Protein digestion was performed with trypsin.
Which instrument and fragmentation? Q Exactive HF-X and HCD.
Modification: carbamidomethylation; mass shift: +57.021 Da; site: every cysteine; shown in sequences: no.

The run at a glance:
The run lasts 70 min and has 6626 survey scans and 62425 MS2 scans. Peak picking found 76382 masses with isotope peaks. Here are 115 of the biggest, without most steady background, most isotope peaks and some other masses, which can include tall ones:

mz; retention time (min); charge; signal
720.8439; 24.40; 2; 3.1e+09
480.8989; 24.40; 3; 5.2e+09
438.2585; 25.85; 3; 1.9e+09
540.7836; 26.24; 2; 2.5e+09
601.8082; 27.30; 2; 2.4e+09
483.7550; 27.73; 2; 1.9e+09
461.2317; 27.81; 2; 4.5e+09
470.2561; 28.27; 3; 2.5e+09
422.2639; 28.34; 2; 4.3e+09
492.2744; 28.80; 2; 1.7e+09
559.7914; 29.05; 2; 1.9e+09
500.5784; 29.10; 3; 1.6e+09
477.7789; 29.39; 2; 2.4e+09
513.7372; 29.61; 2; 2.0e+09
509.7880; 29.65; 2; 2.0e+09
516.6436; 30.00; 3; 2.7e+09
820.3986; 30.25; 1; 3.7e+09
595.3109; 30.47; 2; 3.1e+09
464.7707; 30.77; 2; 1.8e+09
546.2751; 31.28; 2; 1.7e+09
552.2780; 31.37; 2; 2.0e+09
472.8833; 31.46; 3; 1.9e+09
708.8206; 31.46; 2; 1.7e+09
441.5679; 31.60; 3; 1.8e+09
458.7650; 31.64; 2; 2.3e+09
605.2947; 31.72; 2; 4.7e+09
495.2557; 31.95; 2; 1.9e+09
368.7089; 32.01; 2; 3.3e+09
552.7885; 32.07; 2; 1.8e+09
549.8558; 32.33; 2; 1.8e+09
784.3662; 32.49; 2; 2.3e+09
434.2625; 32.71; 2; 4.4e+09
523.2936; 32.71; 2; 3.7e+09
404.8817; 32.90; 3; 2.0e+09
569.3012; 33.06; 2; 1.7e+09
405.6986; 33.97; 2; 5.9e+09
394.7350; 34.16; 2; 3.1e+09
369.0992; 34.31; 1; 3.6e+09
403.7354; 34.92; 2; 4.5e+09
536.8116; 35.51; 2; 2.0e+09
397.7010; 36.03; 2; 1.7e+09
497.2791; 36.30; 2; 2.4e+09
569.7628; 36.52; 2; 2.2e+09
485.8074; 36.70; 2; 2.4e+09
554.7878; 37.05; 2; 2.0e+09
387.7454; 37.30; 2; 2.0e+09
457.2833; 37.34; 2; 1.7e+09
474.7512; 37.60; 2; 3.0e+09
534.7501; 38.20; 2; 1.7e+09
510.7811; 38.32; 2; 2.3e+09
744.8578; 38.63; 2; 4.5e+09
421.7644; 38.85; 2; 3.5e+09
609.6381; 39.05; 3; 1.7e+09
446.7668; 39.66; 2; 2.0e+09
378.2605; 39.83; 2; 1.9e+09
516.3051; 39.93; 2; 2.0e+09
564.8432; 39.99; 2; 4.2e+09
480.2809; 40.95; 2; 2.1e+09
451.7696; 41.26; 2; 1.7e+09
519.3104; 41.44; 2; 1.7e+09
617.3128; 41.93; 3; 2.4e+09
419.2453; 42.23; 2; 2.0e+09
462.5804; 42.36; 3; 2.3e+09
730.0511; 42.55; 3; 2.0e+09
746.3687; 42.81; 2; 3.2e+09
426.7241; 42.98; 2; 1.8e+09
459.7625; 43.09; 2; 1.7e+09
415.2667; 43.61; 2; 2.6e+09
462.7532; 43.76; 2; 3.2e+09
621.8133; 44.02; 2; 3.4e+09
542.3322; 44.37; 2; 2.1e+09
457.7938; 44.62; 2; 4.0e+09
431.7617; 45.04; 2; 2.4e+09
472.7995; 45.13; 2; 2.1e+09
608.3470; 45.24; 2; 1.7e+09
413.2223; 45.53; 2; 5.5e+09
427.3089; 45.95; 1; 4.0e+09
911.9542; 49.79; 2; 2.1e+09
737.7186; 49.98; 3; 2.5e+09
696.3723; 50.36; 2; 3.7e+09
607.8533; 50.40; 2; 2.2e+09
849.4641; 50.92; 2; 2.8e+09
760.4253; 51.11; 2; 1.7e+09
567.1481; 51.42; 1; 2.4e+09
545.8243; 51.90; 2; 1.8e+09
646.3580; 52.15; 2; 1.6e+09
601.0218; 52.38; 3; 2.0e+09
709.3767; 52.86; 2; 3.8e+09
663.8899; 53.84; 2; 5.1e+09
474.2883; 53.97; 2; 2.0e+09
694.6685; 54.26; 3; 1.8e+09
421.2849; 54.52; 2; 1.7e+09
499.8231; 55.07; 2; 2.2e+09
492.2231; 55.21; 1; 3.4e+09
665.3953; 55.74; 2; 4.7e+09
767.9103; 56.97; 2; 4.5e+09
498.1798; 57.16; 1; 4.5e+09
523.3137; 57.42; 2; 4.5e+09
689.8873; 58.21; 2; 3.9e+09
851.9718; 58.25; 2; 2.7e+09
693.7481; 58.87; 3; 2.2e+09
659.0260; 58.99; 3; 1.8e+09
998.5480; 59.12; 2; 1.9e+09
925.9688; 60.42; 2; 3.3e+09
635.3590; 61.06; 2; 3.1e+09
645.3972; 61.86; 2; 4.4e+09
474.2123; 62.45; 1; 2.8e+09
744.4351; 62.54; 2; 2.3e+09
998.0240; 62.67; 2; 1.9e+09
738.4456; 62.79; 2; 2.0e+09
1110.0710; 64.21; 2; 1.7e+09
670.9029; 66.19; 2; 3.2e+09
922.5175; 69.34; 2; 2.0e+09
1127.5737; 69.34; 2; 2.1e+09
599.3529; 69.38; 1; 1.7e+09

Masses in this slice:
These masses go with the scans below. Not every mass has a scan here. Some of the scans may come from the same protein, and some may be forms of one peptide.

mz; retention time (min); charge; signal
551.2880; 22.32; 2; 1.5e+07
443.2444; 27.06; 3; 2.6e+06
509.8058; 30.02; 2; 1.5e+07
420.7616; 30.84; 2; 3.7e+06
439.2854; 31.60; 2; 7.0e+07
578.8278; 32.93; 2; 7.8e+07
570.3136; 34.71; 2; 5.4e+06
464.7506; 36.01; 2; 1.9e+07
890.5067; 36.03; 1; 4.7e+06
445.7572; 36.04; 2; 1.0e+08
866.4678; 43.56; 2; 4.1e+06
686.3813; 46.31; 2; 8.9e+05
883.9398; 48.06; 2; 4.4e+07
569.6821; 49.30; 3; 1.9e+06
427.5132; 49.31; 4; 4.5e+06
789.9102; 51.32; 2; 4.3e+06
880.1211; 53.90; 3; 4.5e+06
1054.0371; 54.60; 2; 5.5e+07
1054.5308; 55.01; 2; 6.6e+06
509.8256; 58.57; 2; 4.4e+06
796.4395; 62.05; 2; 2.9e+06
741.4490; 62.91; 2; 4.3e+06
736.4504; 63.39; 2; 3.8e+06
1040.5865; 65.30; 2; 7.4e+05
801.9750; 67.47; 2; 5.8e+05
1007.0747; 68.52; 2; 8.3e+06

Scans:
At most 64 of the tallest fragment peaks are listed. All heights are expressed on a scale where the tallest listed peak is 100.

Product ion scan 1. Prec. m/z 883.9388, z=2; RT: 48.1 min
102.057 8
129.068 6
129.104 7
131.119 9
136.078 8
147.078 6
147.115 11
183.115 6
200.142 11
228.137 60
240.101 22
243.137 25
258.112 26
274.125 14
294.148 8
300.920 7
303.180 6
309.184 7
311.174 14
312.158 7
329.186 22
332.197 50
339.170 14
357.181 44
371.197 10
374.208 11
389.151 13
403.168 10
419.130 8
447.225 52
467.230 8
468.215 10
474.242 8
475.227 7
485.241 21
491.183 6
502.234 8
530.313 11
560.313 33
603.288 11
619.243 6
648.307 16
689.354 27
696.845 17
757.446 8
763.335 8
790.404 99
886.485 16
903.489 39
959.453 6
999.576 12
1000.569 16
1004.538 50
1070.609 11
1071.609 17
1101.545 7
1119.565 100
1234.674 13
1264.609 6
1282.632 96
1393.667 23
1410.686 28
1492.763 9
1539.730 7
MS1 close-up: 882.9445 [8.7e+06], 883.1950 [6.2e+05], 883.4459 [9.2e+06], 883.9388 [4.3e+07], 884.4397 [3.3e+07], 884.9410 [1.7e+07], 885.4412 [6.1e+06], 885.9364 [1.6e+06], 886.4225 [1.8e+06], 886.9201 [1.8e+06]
Interpreted peaks:
147.115,y1 +K
332.197,y3 +GQ
447.225,y4 +D
560.313,y5 +I
689.354,y6 +E
790.404,y7 +T
903.489,y8 +I
1004.538,y9 +T
1119.565,y10 +D
1282.632,y11 +Y
1410.686,y12 +Q
1539.730,y13 +E
228.137,b3 +GGL
357.181,b4 +E
485.241,b5 +Q
648.307,b6 +Y
763.335,b7 +D
129.104,y1-H2O
1101.545,y10-H2O
1393.667,y12-NH3
696.845,y12-H2O^2
339.170,b4-H2O
467.230,b5-H2O
468.215,b5-NH3
959.453,b9-H2O
200.142,a3
329.186,a4
240.101,internal-EQ-H2O
243.137,internal-LE
258.112,internal-EQ
371.197,internal-LEQ
102.057,imm. E
136.078,imm. Y
Top candidate: GGLEQYDTITEIDGQK, probability 0.99
Likely interfering peptide: LCEEYALEQVNIQR (2+, m/z 882.95): b2 274.125, y2 303.180, b3 403.168, y4 530.313, y7 886.485, y8 999.576, y9 1070.609

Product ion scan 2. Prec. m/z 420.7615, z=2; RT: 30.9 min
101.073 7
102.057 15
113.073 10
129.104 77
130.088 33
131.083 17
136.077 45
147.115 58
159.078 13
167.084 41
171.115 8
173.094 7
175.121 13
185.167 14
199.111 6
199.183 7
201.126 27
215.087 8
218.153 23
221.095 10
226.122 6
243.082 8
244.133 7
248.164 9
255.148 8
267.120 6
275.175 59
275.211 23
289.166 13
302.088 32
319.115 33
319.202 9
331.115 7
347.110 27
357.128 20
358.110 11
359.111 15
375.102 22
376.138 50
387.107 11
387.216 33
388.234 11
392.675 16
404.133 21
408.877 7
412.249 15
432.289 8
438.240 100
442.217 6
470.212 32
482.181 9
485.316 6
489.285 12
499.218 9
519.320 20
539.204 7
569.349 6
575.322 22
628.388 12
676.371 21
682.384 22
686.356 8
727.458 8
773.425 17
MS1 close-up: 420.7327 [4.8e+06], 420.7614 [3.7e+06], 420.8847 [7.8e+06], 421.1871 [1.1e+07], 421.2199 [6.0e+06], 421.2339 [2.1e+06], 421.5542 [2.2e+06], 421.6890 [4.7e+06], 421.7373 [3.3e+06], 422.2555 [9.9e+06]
Interpreted peaks:
175.121,y1 +R
569.349,b5
255.148,y2-NH3
438.240,b4-H2O
412.249,prec-NH3^2
Top candidate: RIEGLPR, probability 0.80

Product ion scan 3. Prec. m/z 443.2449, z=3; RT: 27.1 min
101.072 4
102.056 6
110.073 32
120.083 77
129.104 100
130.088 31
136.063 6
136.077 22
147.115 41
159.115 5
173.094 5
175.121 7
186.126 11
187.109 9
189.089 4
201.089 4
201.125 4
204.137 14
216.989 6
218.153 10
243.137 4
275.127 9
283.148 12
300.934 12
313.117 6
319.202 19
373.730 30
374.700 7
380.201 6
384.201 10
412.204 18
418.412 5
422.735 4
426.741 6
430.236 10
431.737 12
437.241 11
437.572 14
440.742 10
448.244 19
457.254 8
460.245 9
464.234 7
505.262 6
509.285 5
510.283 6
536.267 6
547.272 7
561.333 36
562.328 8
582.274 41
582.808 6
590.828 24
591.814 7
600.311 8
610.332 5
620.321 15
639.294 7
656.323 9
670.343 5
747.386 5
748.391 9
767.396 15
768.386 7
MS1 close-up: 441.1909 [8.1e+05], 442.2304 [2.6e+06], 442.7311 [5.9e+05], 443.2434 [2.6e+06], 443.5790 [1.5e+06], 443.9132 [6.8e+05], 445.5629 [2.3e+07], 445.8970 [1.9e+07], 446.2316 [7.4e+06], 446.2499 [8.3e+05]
Interpreted peaks:
147.115,y1 +K
218.153,y2 +A
319.202,y3 +T
448.244,y4 +E
561.333,y5 +L
373.730,y7^2 +GK
590.828,y10^2 +YRD
582.274,b4
639.294,b5 +G
767.396,b6 +K
384.201,b6^2
440.742,b7^2 +L
505.262,b8^2 +E
129.104,y1-H2O
130.088,y1-NH3
201.125,y2-NH3
430.236,y4-H2O
422.735,y8-NH3^2
431.737,b7-H2O^2
547.272,b9-NH3^2
283.148,a2
437.241,prec-H2O^3
437.572,prec-NH3^3
173.094,internal-TA
186.126,internal-GK
243.137,internal-LE
102.056,imm. E
120.083,imm. F
136.077,imm. Y
Top candidate: FYRDGKLETAK, probability 0.99

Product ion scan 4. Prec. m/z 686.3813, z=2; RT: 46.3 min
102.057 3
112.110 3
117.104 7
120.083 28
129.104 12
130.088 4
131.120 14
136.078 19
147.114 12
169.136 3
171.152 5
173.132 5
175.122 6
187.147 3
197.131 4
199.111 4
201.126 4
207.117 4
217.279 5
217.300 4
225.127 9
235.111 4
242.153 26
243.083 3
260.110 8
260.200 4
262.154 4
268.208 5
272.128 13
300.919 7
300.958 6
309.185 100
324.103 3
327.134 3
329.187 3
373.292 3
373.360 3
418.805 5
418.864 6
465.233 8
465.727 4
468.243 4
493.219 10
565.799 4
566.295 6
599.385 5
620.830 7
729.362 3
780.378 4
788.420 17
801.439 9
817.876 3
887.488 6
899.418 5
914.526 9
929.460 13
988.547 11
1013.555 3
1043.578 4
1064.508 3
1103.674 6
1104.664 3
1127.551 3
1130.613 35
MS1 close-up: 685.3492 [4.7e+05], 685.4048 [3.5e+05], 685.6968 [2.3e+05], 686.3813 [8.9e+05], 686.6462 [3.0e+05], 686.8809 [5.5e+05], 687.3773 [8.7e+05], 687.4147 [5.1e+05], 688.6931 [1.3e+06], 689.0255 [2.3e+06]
Interpreted peaks:
147.114,y1 +K
260.200,y2 +L
373.292,y3 +I
599.385,y5 +PE
801.439,y7 +DS
914.526,y8 +L
1043.578,y9 +E
1130.613,y10 +S
565.799,y10^2
242.153,b2 +IQ
329.187,b3 +S
129.104,y1-H2O
130.088,y1-NH3
620.830,y11-H2O^2
225.127,b2-NH3
102.057,imm. E
Top candidate: IQSELDSPEILK, probability 0.99

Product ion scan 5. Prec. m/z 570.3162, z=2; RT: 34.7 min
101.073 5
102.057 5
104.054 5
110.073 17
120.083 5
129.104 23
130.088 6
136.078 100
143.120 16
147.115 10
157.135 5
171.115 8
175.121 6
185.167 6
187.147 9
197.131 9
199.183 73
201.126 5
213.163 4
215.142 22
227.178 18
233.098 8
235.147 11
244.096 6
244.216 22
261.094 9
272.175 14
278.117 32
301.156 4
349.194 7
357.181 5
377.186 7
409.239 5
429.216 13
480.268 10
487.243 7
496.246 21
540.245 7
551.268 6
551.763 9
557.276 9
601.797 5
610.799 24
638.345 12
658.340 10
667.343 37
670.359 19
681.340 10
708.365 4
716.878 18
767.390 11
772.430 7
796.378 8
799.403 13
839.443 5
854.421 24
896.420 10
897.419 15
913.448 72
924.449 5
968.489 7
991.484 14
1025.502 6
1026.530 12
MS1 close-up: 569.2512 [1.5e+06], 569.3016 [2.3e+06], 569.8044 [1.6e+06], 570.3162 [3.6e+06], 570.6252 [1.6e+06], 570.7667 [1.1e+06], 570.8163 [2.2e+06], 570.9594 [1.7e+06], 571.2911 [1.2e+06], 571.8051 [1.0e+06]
Interpreted peaks:
147.115,y1 +K
301.156,y3 +N(-nh3)G
429.216,y4 +Q
557.276,y5 +Q
670.359,y6 +L
799.403,y7 +E
913.448,y8 +N
1026.530,y9 +I
227.178,b2 +II
129.104,y1-H2O
130.088,y1-NH3
540.245,y5-NH3
896.420,y8-NH3
199.183,a2
357.181,internal-INE
101.073,imm. Q
102.057,imm. E
Top candidate: IINELQQN(-nh3)GK, probability 0.60; else IINELQQ(-nh3)NGK, probability 0.10
Too few site-determining ions to place the modification firmly.

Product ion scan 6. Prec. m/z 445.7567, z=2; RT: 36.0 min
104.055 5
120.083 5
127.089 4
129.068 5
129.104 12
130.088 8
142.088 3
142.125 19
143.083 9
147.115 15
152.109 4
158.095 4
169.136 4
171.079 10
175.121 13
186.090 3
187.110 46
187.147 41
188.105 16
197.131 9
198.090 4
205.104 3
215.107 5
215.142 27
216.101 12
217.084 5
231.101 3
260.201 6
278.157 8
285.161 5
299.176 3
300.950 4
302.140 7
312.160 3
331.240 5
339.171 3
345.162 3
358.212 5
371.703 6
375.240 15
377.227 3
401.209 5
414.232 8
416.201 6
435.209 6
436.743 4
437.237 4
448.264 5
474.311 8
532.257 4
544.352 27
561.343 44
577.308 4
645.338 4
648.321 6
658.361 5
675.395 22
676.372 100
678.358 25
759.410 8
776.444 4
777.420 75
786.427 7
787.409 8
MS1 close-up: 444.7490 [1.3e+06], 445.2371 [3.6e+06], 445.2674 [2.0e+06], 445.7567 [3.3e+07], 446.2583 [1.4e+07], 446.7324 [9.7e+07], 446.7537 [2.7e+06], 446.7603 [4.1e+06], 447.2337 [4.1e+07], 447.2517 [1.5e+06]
Interpreted peaks:
175.121,y1 +R
375.240,y3 +SL
474.311,y4 +V
561.343,y5 +S
676.372,y6 +D
777.420,y7 +T
215.142,b2 +IT
158.095,y1-NH3
358.212,y3-NH3
658.361,y6-H2O
759.410,y7-H2O
197.131,b2-H2O
312.160,b3-H2O
187.147,a2
187.110,internal-SV
217.084,internal-TD
302.140,internal-DSV
Top candidate: ITDSVSLR, probability 0.99
Likely interfering peptide: NTMVNALK (2+, m/z 445.75): y1 147.115, b2 216.101, y2 260.201, y3 331.240, y5 544.352, y6 675.395, y7 776.444

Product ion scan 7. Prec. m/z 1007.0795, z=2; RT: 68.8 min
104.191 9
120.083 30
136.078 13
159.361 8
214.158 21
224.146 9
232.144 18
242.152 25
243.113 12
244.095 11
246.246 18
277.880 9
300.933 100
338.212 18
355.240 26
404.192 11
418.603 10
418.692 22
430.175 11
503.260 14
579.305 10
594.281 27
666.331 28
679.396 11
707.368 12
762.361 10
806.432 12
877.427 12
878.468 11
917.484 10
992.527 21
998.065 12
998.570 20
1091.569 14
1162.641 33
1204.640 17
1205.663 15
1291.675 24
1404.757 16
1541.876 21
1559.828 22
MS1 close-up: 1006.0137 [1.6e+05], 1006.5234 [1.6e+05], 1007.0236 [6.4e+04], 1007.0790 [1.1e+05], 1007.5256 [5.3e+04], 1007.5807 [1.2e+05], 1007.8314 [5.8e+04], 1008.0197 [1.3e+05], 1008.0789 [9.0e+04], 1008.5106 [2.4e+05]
Interpreted peaks:
594.281,y6
707.368,y7 +L
806.432,y8 +V
1091.569,y11 +DAV
1204.640,y12 +L
1559.828,y15 +NQI
242.152,b2 +QI
355.240,b3 +L
224.146,b2-H2O
338.212,b3-NH3
679.396,b6-NH3
214.158,a2
998.065,prec-H2O^2
998.570,prec-NH3^2
Top candidate: QILVNQILDAVVLGSESSK, probability 0.90
Likely interfering peptide: ENFGYLEGINLVYVGDGR (2+, m/z 1008.01): y2 232.144, b2 244.095, y4 404.192, y5 503.260, y6 666.331, y9 992.527, y12 1291.675, y13 1404.757

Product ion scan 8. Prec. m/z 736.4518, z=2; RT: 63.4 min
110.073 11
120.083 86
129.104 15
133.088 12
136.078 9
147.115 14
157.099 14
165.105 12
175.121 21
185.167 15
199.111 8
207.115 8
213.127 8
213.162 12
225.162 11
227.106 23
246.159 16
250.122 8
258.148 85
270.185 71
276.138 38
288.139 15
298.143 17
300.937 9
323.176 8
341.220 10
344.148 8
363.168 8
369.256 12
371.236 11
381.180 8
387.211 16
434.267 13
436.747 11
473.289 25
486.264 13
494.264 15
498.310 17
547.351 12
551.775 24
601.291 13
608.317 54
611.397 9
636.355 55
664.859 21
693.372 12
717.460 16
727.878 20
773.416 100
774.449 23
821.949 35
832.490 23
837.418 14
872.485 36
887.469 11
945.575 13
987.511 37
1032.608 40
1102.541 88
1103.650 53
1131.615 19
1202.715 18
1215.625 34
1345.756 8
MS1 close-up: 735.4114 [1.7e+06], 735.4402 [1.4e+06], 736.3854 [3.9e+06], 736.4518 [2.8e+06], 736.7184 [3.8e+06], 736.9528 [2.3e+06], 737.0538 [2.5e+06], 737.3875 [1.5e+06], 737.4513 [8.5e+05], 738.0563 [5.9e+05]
Interpreted peaks:
147.115,y1 +K
434.267,y4 +TSV
547.351,y5 +L
717.460,y7 +GI
832.490,y8 +D
945.575,y9 +L
473.289,y9^2
1032.608,y10 +S
1103.650,y11 +A
1202.715,y12 +V
157.099,b2 +GV
270.185,b3 +L
369.256,b4 +V
129.104,a2
258.148,internal-VAS
371.236,internal-LVAS
Top candidate: GVLVASLDGILTSVK, probability 0.99
Likely interfering peptide: ASFQMPEATLDEIYIHLTK (3+, m/z 736.38): y4 498.310, y5 611.397, y9 1131.615, y11 1345.756

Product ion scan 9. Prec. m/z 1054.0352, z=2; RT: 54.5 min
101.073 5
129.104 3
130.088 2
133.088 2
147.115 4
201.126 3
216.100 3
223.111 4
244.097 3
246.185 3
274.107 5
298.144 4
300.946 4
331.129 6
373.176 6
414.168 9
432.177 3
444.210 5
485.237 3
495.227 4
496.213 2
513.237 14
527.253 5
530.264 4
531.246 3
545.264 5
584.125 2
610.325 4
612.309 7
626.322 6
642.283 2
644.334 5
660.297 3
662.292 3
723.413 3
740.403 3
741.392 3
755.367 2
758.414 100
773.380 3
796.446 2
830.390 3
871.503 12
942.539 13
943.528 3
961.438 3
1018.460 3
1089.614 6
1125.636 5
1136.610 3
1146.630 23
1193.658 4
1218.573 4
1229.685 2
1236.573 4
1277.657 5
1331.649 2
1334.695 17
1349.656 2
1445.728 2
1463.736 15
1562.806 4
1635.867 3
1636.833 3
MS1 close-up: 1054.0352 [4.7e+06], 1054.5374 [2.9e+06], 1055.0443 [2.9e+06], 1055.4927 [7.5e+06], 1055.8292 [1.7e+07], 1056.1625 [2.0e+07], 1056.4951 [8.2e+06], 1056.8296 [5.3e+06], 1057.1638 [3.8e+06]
Interpreted peaks:
147.115,y1 +K
246.185,y2 +V
758.414,y7
871.503,y8 +I
942.539,y9 +A
1089.614,y10 +F
1146.630,y11 +G
1334.695,y13 +GM
1463.736,y14 +E
1562.806,y15 +V
201.126,b2 +IS
444.210,b4 +QD
545.264,b5 +T
644.334,b6 +V
773.380,b7 +E
830.390,b8 +G
961.438,b9 +M
1018.460,b10 +G
1236.573,b12 +FA
1349.656,b13 +I
129.104,y1-H2O
130.088,y1-NH3
740.403,y7-H2O
741.392,y7-NH3
1445.728,y14-H2O
527.253,b5-H2O
626.322,b6-H2O
755.367,b7-H2O
1218.573,b12-H2O
1331.649,b13-H2O
216.100,internal-SQ
244.097,internal-QD
331.129,internal-SQD
414.168,internal-PSND
432.177,internal-SQDT
513.237,internal-PSNDV
612.309,internal-PSNDVV
101.073,imm. Q
Top candidate: ISQDTVEGMGFAIPSNDVVK, probability 0.99
Likely interfering peptide: SGEVVGLSNQDANILTTNFK (2+, m/z 1054.05): b3 274.107, b4 373.176, y5 610.325, y6 723.413, y10 1136.610

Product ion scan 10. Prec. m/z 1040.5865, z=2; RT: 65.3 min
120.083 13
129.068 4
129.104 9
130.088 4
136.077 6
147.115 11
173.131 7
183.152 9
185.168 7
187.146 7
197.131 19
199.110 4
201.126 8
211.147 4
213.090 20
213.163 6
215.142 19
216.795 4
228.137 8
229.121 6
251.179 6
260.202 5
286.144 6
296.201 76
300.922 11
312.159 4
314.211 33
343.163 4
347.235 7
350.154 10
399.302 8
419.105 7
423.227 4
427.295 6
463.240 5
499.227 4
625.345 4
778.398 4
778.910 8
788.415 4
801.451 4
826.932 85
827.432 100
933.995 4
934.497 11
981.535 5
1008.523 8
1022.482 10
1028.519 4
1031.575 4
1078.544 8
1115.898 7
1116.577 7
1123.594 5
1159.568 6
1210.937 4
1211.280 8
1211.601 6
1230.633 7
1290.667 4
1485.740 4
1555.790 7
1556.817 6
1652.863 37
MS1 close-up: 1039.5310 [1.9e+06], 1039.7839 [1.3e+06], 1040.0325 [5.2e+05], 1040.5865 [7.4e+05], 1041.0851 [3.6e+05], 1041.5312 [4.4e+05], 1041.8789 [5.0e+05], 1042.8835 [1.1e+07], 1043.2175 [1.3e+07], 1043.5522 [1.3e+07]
Interpreted peaks:
147.115,y1 +K
260.202,y2 +L
347.235,y3 +S
625.345,y5 +MF
788.415,y6 +Y
1116.577,y9 +QSL
1230.633,y10 +N
1555.790,y13 +PDI
778.398,y13^2
1652.863,y14 +P
826.932,y14^2
215.142,b2 +IT
314.211,b3 +V
427.295,b4 +L
129.104,y1-H2O
130.088,y1-NH3
197.131,b2-H2O
296.201,b3-H2O
187.146,a2
399.302,a4
1031.575,prec-NH3^2
173.131,internal-TV-CO
183.152,internal-LP-CO
185.168,internal-VL-CO
201.126,internal-TV
211.147,internal-LP
213.090,internal-PD
213.163,internal-VL
228.137,internal-IN
229.121,internal-DI
343.163,internal-DIN
423.227,internal-LPPD
120.083,imm. F
136.077,imm. Y
827.432,y14^2 13C
Top candidate: ITVLPPDINQSLYMFSLK isolated at M+1, probability 0.99

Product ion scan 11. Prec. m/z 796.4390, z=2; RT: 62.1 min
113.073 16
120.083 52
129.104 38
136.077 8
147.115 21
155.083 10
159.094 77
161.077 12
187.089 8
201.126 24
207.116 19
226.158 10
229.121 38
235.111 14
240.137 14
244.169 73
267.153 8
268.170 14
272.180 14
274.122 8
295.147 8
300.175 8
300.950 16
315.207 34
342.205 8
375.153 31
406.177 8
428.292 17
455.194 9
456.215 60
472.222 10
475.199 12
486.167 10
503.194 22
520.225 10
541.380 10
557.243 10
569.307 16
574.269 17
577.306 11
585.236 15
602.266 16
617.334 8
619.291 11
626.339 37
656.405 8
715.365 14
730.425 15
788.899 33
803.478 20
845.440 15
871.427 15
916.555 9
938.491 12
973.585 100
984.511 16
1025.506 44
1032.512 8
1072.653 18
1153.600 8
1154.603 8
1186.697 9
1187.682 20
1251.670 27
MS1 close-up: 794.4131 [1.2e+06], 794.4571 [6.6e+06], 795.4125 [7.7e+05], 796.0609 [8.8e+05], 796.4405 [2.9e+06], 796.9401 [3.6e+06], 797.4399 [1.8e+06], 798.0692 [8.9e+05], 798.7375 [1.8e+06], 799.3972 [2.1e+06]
Interpreted peaks:
147.115,y1 +K
244.169,y2 +P
315.207,y3 +A
428.292,y4 +L
541.380,y5 +I
656.405,y6 +D
803.478,y7 +F
916.555,y8 +L
973.585,y9 +G
1072.653,y10 +V
1186.697,y11 +N
235.111,b2 +FS
406.177,b4 +GN
520.225,b5 +N
619.291,b6 +V
129.104,y1-H2O
226.158,y2-H2O
274.122,b3-H2O
503.194,b5-NH3
602.266,b6-NH3
207.116,a2
342.205,internal-DIL
120.083,imm. F
Top candidate: FSGNNVGLFDILAPK, probability 0.99

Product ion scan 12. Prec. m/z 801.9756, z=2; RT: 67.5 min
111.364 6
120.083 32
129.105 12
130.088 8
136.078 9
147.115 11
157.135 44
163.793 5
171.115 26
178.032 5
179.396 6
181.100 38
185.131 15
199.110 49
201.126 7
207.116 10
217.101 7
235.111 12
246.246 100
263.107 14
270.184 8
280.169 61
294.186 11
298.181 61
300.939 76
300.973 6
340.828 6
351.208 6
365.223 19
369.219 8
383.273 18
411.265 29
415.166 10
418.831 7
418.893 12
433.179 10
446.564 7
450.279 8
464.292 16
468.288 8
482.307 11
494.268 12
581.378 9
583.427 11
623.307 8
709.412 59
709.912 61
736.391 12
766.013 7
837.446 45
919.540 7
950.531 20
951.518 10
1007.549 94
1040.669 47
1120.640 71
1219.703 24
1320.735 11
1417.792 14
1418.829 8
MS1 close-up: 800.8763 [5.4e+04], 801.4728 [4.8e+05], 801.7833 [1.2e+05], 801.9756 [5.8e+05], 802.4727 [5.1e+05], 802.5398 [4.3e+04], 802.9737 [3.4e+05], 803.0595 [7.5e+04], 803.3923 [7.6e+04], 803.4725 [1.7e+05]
Interpreted peaks:
147.115,y1 +K
294.186,y2 +F
365.223,y3 +A
494.268,y4 +E
623.307,y5 +E
736.391,y6 +L
837.446,y7 +T
950.531,y8 +I
1007.549,y9 +G
1120.640,y10 +L
1219.703,y11 +V
1320.735,y12 +T
1417.792,y13 +P
709.412,y13^2
185.131,b2 +AI
482.307,b5 +PTV
129.105,y1-H2O
130.088,y1-NH3
464.292,b5-H2O
157.135,a2
270.184,internal-VLG
280.169,internal-PTV-H2O
298.181,internal-PTV
383.273,internal-VLGI
411.265,internal-IPTV
468.288,internal-PTVLG
120.083,imm. F
709.912,y13^2 13C
Top candidate: AIPTVLGITLEEAFK isolated at M+1, probability 0.99

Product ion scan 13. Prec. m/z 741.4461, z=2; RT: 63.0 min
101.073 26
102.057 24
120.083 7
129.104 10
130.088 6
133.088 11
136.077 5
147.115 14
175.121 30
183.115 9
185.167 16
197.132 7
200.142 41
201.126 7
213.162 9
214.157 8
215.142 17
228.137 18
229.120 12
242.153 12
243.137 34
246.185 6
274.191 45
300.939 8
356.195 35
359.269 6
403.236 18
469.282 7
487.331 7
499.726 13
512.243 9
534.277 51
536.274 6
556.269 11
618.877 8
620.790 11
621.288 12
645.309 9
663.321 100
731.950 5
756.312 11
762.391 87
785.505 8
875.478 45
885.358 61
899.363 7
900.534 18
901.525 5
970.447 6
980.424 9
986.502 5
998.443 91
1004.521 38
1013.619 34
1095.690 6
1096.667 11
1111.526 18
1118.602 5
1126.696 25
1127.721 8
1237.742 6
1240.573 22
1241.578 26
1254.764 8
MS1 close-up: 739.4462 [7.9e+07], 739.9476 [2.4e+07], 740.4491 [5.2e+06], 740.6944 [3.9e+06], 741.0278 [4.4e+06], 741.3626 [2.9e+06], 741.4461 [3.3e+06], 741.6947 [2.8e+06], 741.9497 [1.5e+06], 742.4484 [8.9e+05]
Interpreted peaks:
147.115,y1 +K
246.185,y2 +V
359.269,y3 +L
487.331,y4 +Q
785.505,y7 +NAL
900.534,y8 +D
1013.619,y9 +L
1126.696,y10 +I
1254.764,y11 +Q
228.137,b2 +NL
356.195,b3 +Q
469.282,b4 +I
129.104,y1-H2O
130.088,y1-NH3
1237.742,y11-NH3
618.877,y11-H2O^2
200.142,a2
101.073,imm. Q
Top candidate: NLQILDNALQLVK, probability 0.85; else NLQILDNAIQLVK, probability 0.10
I/L variants: identical fragment masses.

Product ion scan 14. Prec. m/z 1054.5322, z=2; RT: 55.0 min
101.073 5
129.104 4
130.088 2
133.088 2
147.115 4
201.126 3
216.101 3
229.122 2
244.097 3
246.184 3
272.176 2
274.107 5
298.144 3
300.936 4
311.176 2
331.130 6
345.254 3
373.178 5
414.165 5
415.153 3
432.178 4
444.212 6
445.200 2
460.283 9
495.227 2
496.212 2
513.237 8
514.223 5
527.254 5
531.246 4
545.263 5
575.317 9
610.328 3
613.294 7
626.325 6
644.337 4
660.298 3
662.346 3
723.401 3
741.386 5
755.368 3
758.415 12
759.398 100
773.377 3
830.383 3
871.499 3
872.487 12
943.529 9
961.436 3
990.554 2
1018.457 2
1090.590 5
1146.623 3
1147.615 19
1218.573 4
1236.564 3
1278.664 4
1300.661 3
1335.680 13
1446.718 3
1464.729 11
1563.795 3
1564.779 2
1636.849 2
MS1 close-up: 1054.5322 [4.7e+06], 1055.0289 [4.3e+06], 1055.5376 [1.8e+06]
Against scan 9, the neutral mass is about 0.99 Da heavier. Shared peaks include scan 9's b5, b6, b7, b9, b10, b12, y1 and y2. Moved by the same mass: scan 9's y7 to 759.398, y8 to 872.487, y9 to 943.529, y10 to 1090.590, y11 to 1147.615.
Interpreted peaks:
147.115,y1 +K
246.184,y2 +V
345.254,y3 +V
460.283,y4 +D
575.317,y5 +N(deam)
662.346,y6 +S
759.398,y7 +P
872.487,y8 +I
943.529,y9 +A
1090.590,y10 +F
1147.615,y11 +G
1278.664,y12 +M
1335.680,y13 +G
1464.729,y14 +E
1563.795,y15 +V
201.126,b2 +IS
444.212,b4 +QD
545.263,b5 +T
644.337,b6 +V
773.377,b7 +E
961.436,b9 +GM
1018.457,b10 +G
1236.564,b12 +FA
1446.718,b14 +IP
129.104,y1-H2O
130.088,y1-NH3
741.386,y7-H2O
311.176,b3-H2O
527.254,b5-H2O
626.325,b6-H2O
755.368,b7-H2O
1218.573,b12-H2O
216.101,internal-SQ
229.122,internal-VE
244.097,internal-QD
331.130,internal-SQD
415.153,internal-PSN(deam)D
432.178,internal-SQDT
445.200,internal-DTVE
514.223,internal-PSN(deam)DV
613.294,internal-PSN(deam)DVV
101.073,imm. Q
Top candidate: ISQDTVEGMGFAIPSN(deam)DVVK, probability 0.99

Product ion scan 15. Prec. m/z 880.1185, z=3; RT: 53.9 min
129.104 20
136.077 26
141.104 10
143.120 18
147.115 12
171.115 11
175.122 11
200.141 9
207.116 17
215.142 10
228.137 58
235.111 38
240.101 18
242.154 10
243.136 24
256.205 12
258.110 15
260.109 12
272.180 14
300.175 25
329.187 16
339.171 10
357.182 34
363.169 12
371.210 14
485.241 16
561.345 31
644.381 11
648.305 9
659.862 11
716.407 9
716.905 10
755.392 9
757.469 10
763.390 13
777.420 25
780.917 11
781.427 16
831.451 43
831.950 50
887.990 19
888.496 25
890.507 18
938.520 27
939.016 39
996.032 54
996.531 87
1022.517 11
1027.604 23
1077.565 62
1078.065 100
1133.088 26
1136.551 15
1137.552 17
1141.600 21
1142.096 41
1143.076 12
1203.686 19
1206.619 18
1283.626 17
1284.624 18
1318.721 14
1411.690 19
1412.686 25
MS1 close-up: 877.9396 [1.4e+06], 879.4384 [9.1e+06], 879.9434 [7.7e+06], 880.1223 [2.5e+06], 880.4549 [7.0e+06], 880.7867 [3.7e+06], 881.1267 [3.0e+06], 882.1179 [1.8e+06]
Relative to scan 1, the neutral mass is about 871.47 Da heavier. Shared peaks include that scan's b3, b4, b5 and b6. Shifted by that mass: scan 1's y3 to 1203.686 (y11 here), y4 to 1318.721 (y12 here).
Interpreted peaks:
175.122,y1 +R
561.345,y5
777.420,y7 +TD
890.507,y8 +I
1203.686,y11 +GQK
1318.721,y12 +D
659.862,y12^2
716.407,y13^2 +I
831.451,y15^2 +TE
887.990,y16^2 +I
938.520,y17^2 +T
996.032,y18^2 +D
1077.565,y19^2 +Y
1141.600,y20^2 +Q
228.137,b3 +GGL
357.182,b4 +E
485.241,b5 +Q
648.305,b6 +Y
1133.088,y20-NH3^2
339.171,b4-H2O
200.141,a3
329.187,a4
136.077,imm. Y
716.905,y13^2 13C
831.950,y15^2 13C
888.496,y16^2 13C
939.016,y17^2 13C
996.531,y18^2 13C
1078.065,y19^2 13C
1142.096,y20^2 13C
Top candidate: GGLEQYDTITEIDGQKITDSVSLR, probability 0.90

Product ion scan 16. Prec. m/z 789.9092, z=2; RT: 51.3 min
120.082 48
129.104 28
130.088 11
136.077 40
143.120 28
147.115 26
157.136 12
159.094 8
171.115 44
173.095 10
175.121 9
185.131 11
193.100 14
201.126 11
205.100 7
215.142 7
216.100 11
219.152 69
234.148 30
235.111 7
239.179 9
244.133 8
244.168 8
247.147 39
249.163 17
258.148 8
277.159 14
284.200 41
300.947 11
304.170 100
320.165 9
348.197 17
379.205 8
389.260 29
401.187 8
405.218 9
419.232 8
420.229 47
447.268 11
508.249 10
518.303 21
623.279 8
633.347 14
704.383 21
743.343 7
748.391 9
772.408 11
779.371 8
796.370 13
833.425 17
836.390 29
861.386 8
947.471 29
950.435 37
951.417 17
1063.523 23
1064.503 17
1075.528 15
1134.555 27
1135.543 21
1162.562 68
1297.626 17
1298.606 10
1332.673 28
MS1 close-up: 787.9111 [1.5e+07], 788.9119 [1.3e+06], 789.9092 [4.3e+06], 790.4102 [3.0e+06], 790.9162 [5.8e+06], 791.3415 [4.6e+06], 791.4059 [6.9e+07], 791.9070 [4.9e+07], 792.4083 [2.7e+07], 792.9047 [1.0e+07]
Interpreted peaks:
147.115,y1 +K
234.148,y2 +S
420.229,y3 +W
633.347,y5 +NV
704.383,y6 +A
833.425,y7 +E
947.471,y8 +N
1075.528,y9 +Q
1162.562,y10 +S
1332.673,y12 +GL
247.147,b2 +VF
304.170,b3 +G
129.104,y1-H2O
130.088,y1-NH3
219.152,a2
143.120,internal-GL-CO
171.115,internal-GL
201.126,internal-LS
205.100,internal-FG
216.100,internal-SQ
258.148,internal-GLS
405.218,internal-FGLS
120.082,imm. F
159.094,imm. W
Top candidate: VFGLSQNEANVWSK, probability 0.99

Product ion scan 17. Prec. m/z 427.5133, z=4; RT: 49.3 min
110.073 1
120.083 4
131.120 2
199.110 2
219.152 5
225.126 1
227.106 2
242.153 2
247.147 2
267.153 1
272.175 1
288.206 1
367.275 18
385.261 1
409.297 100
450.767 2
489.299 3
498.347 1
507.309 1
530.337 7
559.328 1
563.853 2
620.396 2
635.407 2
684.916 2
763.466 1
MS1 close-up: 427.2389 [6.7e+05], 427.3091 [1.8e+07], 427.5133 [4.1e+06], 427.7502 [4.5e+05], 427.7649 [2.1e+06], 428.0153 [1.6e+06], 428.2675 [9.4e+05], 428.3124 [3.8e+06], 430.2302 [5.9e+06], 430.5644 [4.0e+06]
Interpreted peaks:
272.175,y2 +PR
385.261,y3 +L
498.347,y4 +L
635.407,y5 +H
763.466,y6 +Q
450.767,y7^2 +H
507.309,y8^2 +L
563.853,y9^2 +L
620.396,y10^2 +I
684.916,y11^2 +E
489.299,y12^3 +P
242.153,b2 +IQ
225.126,b2-NH3
110.073,imm. H
Top candidate: IQPEILLHQHLLPR, probability 0.90

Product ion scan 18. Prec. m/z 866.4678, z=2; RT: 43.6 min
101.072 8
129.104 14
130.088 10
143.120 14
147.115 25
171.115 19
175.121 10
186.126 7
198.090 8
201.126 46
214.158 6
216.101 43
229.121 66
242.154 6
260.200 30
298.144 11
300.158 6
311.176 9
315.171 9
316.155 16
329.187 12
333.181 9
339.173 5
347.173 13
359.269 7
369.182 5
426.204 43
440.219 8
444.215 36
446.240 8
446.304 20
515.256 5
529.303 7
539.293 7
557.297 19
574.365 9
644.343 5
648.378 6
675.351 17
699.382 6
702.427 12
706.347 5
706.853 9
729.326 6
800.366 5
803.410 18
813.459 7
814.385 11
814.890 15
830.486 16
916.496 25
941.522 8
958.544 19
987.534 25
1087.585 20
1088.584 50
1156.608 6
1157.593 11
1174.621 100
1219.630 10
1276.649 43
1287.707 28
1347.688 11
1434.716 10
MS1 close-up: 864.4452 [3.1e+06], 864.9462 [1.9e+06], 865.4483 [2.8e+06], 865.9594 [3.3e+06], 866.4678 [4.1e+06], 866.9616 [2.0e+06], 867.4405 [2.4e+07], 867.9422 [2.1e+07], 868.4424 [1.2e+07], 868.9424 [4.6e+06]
Interpreted peaks:
147.115,y1 +K
260.200,y2 +L
359.269,y3 +V
446.304,y4 +S
574.365,y5 +Q
702.427,y6 +Q
830.486,y7 +Q
958.544,y8 +Q
1087.585,y9 +E
1174.621,y10 +S
1287.707,y11 +I
229.121,b2 +DL
316.155,b3 +S
444.215,b4 +Q
557.297,b5 +I
129.104,y1-H2O
130.088,y1-NH3
813.459,y7-NH3
941.522,y8-NH3
1156.608,y10-H2O
1157.593,y10-NH3
699.382,y12-H2O^2
298.144,b3-H2O
426.204,b4-H2O
539.293,b5-H2O
201.126,a2
529.303,a5
198.090,internal-SQ-H2O
214.158,internal-QI-CO
216.101,internal-SQ
242.154,internal-QI
311.176,internal-LSQ-H2O
315.171,internal-QSV
329.187,internal-LSQ
101.072,imm. Q
1088.584,y9 13C
Top candidate: DLSQISEQQQQSVLK isolated at M+1, probability 0.99

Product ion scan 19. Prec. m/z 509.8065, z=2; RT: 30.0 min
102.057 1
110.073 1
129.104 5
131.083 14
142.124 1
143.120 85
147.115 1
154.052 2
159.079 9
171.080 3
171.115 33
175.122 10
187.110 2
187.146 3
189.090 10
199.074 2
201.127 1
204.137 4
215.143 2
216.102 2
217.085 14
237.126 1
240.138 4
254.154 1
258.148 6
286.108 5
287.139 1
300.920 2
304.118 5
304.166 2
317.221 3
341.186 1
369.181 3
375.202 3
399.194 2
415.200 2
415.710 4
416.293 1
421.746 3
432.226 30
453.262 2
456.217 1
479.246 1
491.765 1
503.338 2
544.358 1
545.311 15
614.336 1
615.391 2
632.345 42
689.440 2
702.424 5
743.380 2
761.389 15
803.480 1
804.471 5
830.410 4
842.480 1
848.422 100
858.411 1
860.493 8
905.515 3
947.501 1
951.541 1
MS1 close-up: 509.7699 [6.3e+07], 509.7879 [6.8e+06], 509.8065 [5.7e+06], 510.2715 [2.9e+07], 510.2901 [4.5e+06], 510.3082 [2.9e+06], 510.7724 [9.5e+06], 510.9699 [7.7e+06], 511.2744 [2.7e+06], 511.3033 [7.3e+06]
Relative to scan 6, this peptide measures about 128.10 Da heavier. The peaks in common include scan 6's b2. Shifted by that mass: that scan's y3 to 503.338 (y4 here), y5 to 689.440 (y6 here), y6 to 804.471 (y7 here), y7 to 905.515 (y8 here).
Interpreted peaks:
147.115,y1 +K
503.338,y4 +SLR
689.440,y6 +SV
804.471,y7 +D
905.515,y8 +T
453.262,y8^2
215.143,b2 +IT
129.104,y1-H2O
399.194,b4-H2O
187.146,a2
Top candidate: ITDSVSLRK, probability 0.90
Likely interfering peptide: AVSESLGAER (2+, m/z 509.77): b2 171.115, y1 175.122, b3 258.148, y2 304.166, y3 375.202, y4 432.226, y5 545.311, y6 632.345, y7 761.389, y8 848.422

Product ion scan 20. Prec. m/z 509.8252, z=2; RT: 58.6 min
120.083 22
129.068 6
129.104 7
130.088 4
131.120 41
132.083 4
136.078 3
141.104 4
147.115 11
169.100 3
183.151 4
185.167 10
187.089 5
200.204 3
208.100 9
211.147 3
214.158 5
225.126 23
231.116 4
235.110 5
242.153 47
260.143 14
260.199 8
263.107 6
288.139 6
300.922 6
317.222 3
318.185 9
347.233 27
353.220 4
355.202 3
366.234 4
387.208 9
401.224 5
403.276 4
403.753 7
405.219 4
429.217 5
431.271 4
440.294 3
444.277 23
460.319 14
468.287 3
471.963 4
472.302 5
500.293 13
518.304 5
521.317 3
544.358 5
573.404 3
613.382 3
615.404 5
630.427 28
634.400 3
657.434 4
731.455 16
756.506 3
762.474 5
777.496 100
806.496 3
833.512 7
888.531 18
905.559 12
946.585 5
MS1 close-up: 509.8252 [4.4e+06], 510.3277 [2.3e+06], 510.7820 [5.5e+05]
Interpreted peaks:
147.115,y1 +K
260.199,y2 +I
347.233,y3 +S
460.319,y4 +I
573.404,y5 +L
630.427,y6 +G
777.496,y7 +F
905.559,y8 +Q
242.153,b2 +IQ
129.104,y1-H2O
130.088,y1-NH3
888.531,y8-NH3
444.277,y8-H2O^2
225.126,b2-NH3
429.217,b4-NH3
214.158,a2
318.185,internal-FGL
431.271,internal-FGLI
120.083,imm. F
Top candidate: IQFGLISIK, probability 0.99

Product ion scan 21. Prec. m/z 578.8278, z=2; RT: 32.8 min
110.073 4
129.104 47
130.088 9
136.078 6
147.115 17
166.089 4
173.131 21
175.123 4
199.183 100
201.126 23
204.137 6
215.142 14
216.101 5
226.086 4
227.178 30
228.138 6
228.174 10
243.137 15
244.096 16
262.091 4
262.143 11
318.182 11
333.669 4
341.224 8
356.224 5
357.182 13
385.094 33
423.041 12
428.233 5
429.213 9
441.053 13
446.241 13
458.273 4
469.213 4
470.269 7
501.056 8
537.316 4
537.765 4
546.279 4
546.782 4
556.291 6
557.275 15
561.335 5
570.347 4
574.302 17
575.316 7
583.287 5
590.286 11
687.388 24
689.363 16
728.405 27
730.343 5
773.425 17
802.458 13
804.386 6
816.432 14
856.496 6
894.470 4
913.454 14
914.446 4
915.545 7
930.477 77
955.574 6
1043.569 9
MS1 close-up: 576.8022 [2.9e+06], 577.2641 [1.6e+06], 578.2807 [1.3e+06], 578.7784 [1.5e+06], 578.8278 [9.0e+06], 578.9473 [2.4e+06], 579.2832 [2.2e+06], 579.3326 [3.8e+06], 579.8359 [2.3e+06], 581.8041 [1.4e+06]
Interpreted peaks:
147.115,y1 +K
204.137,y2 +G
318.182,y3 +N
446.241,y4 +Q
574.302,y5 +Q
687.388,y6 +L
816.432,y7 +E
930.477,y8 +N
1043.569,y9 +I
227.178,b2 +II
341.224,b3 +N
470.269,b4 +E
129.104,y1-H2O
130.088,y1-NH3
428.233,y4-H2O
429.213,y4-NH3
557.275,y5-NH3
913.454,y8-NH3
199.183,a2
215.142,internal-EL-CO
216.101,internal-NE-CO
226.086,internal-NE-H2O
228.138,internal-IN
243.137,internal-EL
244.096,internal-NE
357.182,internal-INE
Top candidate: IINELQQNGK, probability 0.99

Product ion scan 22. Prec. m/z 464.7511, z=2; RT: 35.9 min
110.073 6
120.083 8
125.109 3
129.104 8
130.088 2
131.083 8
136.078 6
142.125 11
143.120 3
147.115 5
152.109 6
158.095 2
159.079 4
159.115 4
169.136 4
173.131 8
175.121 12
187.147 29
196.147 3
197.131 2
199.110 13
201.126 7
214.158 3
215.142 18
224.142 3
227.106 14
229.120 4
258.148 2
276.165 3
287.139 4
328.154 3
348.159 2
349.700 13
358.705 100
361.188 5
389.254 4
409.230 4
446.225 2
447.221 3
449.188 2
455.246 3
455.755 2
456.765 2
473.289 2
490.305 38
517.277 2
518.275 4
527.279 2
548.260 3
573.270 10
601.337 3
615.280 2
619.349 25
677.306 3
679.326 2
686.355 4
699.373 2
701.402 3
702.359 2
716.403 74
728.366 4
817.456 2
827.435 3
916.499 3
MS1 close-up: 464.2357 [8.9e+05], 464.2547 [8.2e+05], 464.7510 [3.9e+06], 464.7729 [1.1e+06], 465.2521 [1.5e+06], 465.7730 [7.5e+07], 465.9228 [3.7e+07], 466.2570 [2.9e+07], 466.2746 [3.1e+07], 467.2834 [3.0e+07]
Interpreted peaks:
175.121,y1 +R
361.188,y3 +GE
573.270,y5 +PD
287.139,y5^2
686.355,y6 +L
158.095,y1-NH3
224.142,b2-H2O
214.158,a2
455.246,prec-H2O^2
Top candidate: QLLPDGER isolated at M+1, probability 0.55

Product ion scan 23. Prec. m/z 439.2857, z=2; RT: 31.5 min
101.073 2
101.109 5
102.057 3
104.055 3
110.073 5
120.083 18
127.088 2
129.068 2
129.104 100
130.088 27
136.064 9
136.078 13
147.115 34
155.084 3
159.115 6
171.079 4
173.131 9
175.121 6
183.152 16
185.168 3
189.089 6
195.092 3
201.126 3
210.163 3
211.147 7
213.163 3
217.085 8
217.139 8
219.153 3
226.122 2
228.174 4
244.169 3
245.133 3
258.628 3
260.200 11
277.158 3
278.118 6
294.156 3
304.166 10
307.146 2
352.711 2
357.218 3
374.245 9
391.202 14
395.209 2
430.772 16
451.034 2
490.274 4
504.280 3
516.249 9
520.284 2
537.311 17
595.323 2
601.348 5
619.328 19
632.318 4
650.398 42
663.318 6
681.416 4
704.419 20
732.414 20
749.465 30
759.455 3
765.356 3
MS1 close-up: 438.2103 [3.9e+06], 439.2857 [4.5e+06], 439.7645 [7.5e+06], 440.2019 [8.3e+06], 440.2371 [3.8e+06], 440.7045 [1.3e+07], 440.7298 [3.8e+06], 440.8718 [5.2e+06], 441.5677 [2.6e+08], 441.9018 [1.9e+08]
Interpreted peaks:
147.115,y1 +K
260.200,y2 +L
374.245,y3 +N
537.311,y4 +Y
650.398,y5 +I
749.465,y6 +V
228.174,b2 +KV
129.104,y1-H2O
130.088,y1-NH3
357.218,y3-NH3
520.284,y4-NH3
210.163,b2-H2O
211.147,b2-NH3
601.348,b5-NH3
101.109,a1
430.772,prec-NH3^2
185.168,internal-VI-CO
213.163,internal-VI
277.158,internal-IY
278.118,internal-YN
391.202,internal-IYN
490.274,internal-VIYN
136.078,imm. Y
Top candidate: KVIYNLK, probability 0.99

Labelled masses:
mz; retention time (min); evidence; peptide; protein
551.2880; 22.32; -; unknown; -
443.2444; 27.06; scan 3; FYRDGKLETAK; Trypsin-like peptidase domain-containing protein (A0AAW9KCJ5)
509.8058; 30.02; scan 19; ITDSVSLRK; Trypsin-like peptidase domain-containing protein (A0AAW9KCJ5)
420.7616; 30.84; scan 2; RIEGLPR (uncertain); dnaE, if the peptide is right
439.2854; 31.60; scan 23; KVIYNLK; Trypsin-like peptidase domain-containing protein (A0AAW9KCJ5)
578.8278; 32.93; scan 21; IINELQQNGK; Trypsin-like peptidase domain-containing protein (A0AAW9KCJ5)
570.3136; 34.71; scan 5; IINELQQN(-nh3)GK (uncertain); Trypsin-like peptidase domain-containing protein (A0AAW9KCJ5), if the peptide is right
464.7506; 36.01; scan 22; QLLPDGER isolated at M+1 (uncertain); dnaE, if the peptide is right
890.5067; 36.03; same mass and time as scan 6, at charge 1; ITDSVSLR; Trypsin-like peptidase domain-containing protein (A0AAW9KCJ5)
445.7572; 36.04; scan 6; ITDSVSLR; Trypsin-like peptidase domain-containing protein (A0AAW9KCJ5)
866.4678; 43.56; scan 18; DLSQISEQQQQSVLK isolated at M+1; Trypsin-like peptidase domain-containing protein (A0AAW9KCJ5)
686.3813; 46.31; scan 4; IQSELDSPEILK; dnaE
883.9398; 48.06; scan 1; GGLEQYDTITEIDGQK; Trypsin-like peptidase domain-containing protein (A0AAW9KCJ5)
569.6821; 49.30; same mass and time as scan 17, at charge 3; IQPEILLHQHLLPR; dnaE
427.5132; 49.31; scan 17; IQPEILLHQHLLPR; dnaE
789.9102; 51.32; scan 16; VFGLSQNEANVWSK; dnaE
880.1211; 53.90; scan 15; GGLEQYDTITEIDGQKITDSVSLR; Trypsin-like peptidase domain-containing protein (A0AAW9KCJ5)
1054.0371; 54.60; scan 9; ISQDTVEGMGFAIPSNDVVK; Trypsin-like peptidase domain-containing protein (A0AAW9KCJ5)
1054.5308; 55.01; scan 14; ISQDTVEGMGFAIPSN(deam)DVVK; Trypsin-like peptidase domain-containing protein (A0AAW9KCJ5)
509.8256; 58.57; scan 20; IQFGLISIK; dnaE
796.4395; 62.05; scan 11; FSGNNVGLFDILAPK; dnaE
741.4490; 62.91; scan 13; NLQILDNALQLVK; dnaE
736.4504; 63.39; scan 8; GVLVASLDGILTSVK; dnaE
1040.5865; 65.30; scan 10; ITVLPPDINQSLYMFSLK isolated at M+1; dnaE
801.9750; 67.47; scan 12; AIPTVLGITLEEAFK isolated at M+1; dnaE
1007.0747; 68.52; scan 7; QILVNQILDAVVLGSESSK; dnaE

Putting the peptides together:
- Scans 1, 3, 6, 9, 14, 15, 18, 19, 21 and 23: 9 peptides of Trypsin-like peptidase domain-containing protein (RAK27_14345, A0AAW9KCJ5). These scans cover residues 388-417, 429-443, 466-496 and 505-515 of its 524 residues. Scan 5 may belong here too.
- Scans 4, 7, 8, 10, 11, 12, 13, 16, 17 and 20: 10 peptides of DNA polymerase III subunit alpha (dnaE, A0AAW9JV80). These scans cover residues 260-273, 432-460, 544-556, 781-798, 802-810, 867-896, 1019-1037 and 1044-1055 of its 1114 residues. Scans 2 and 22 may belong here too.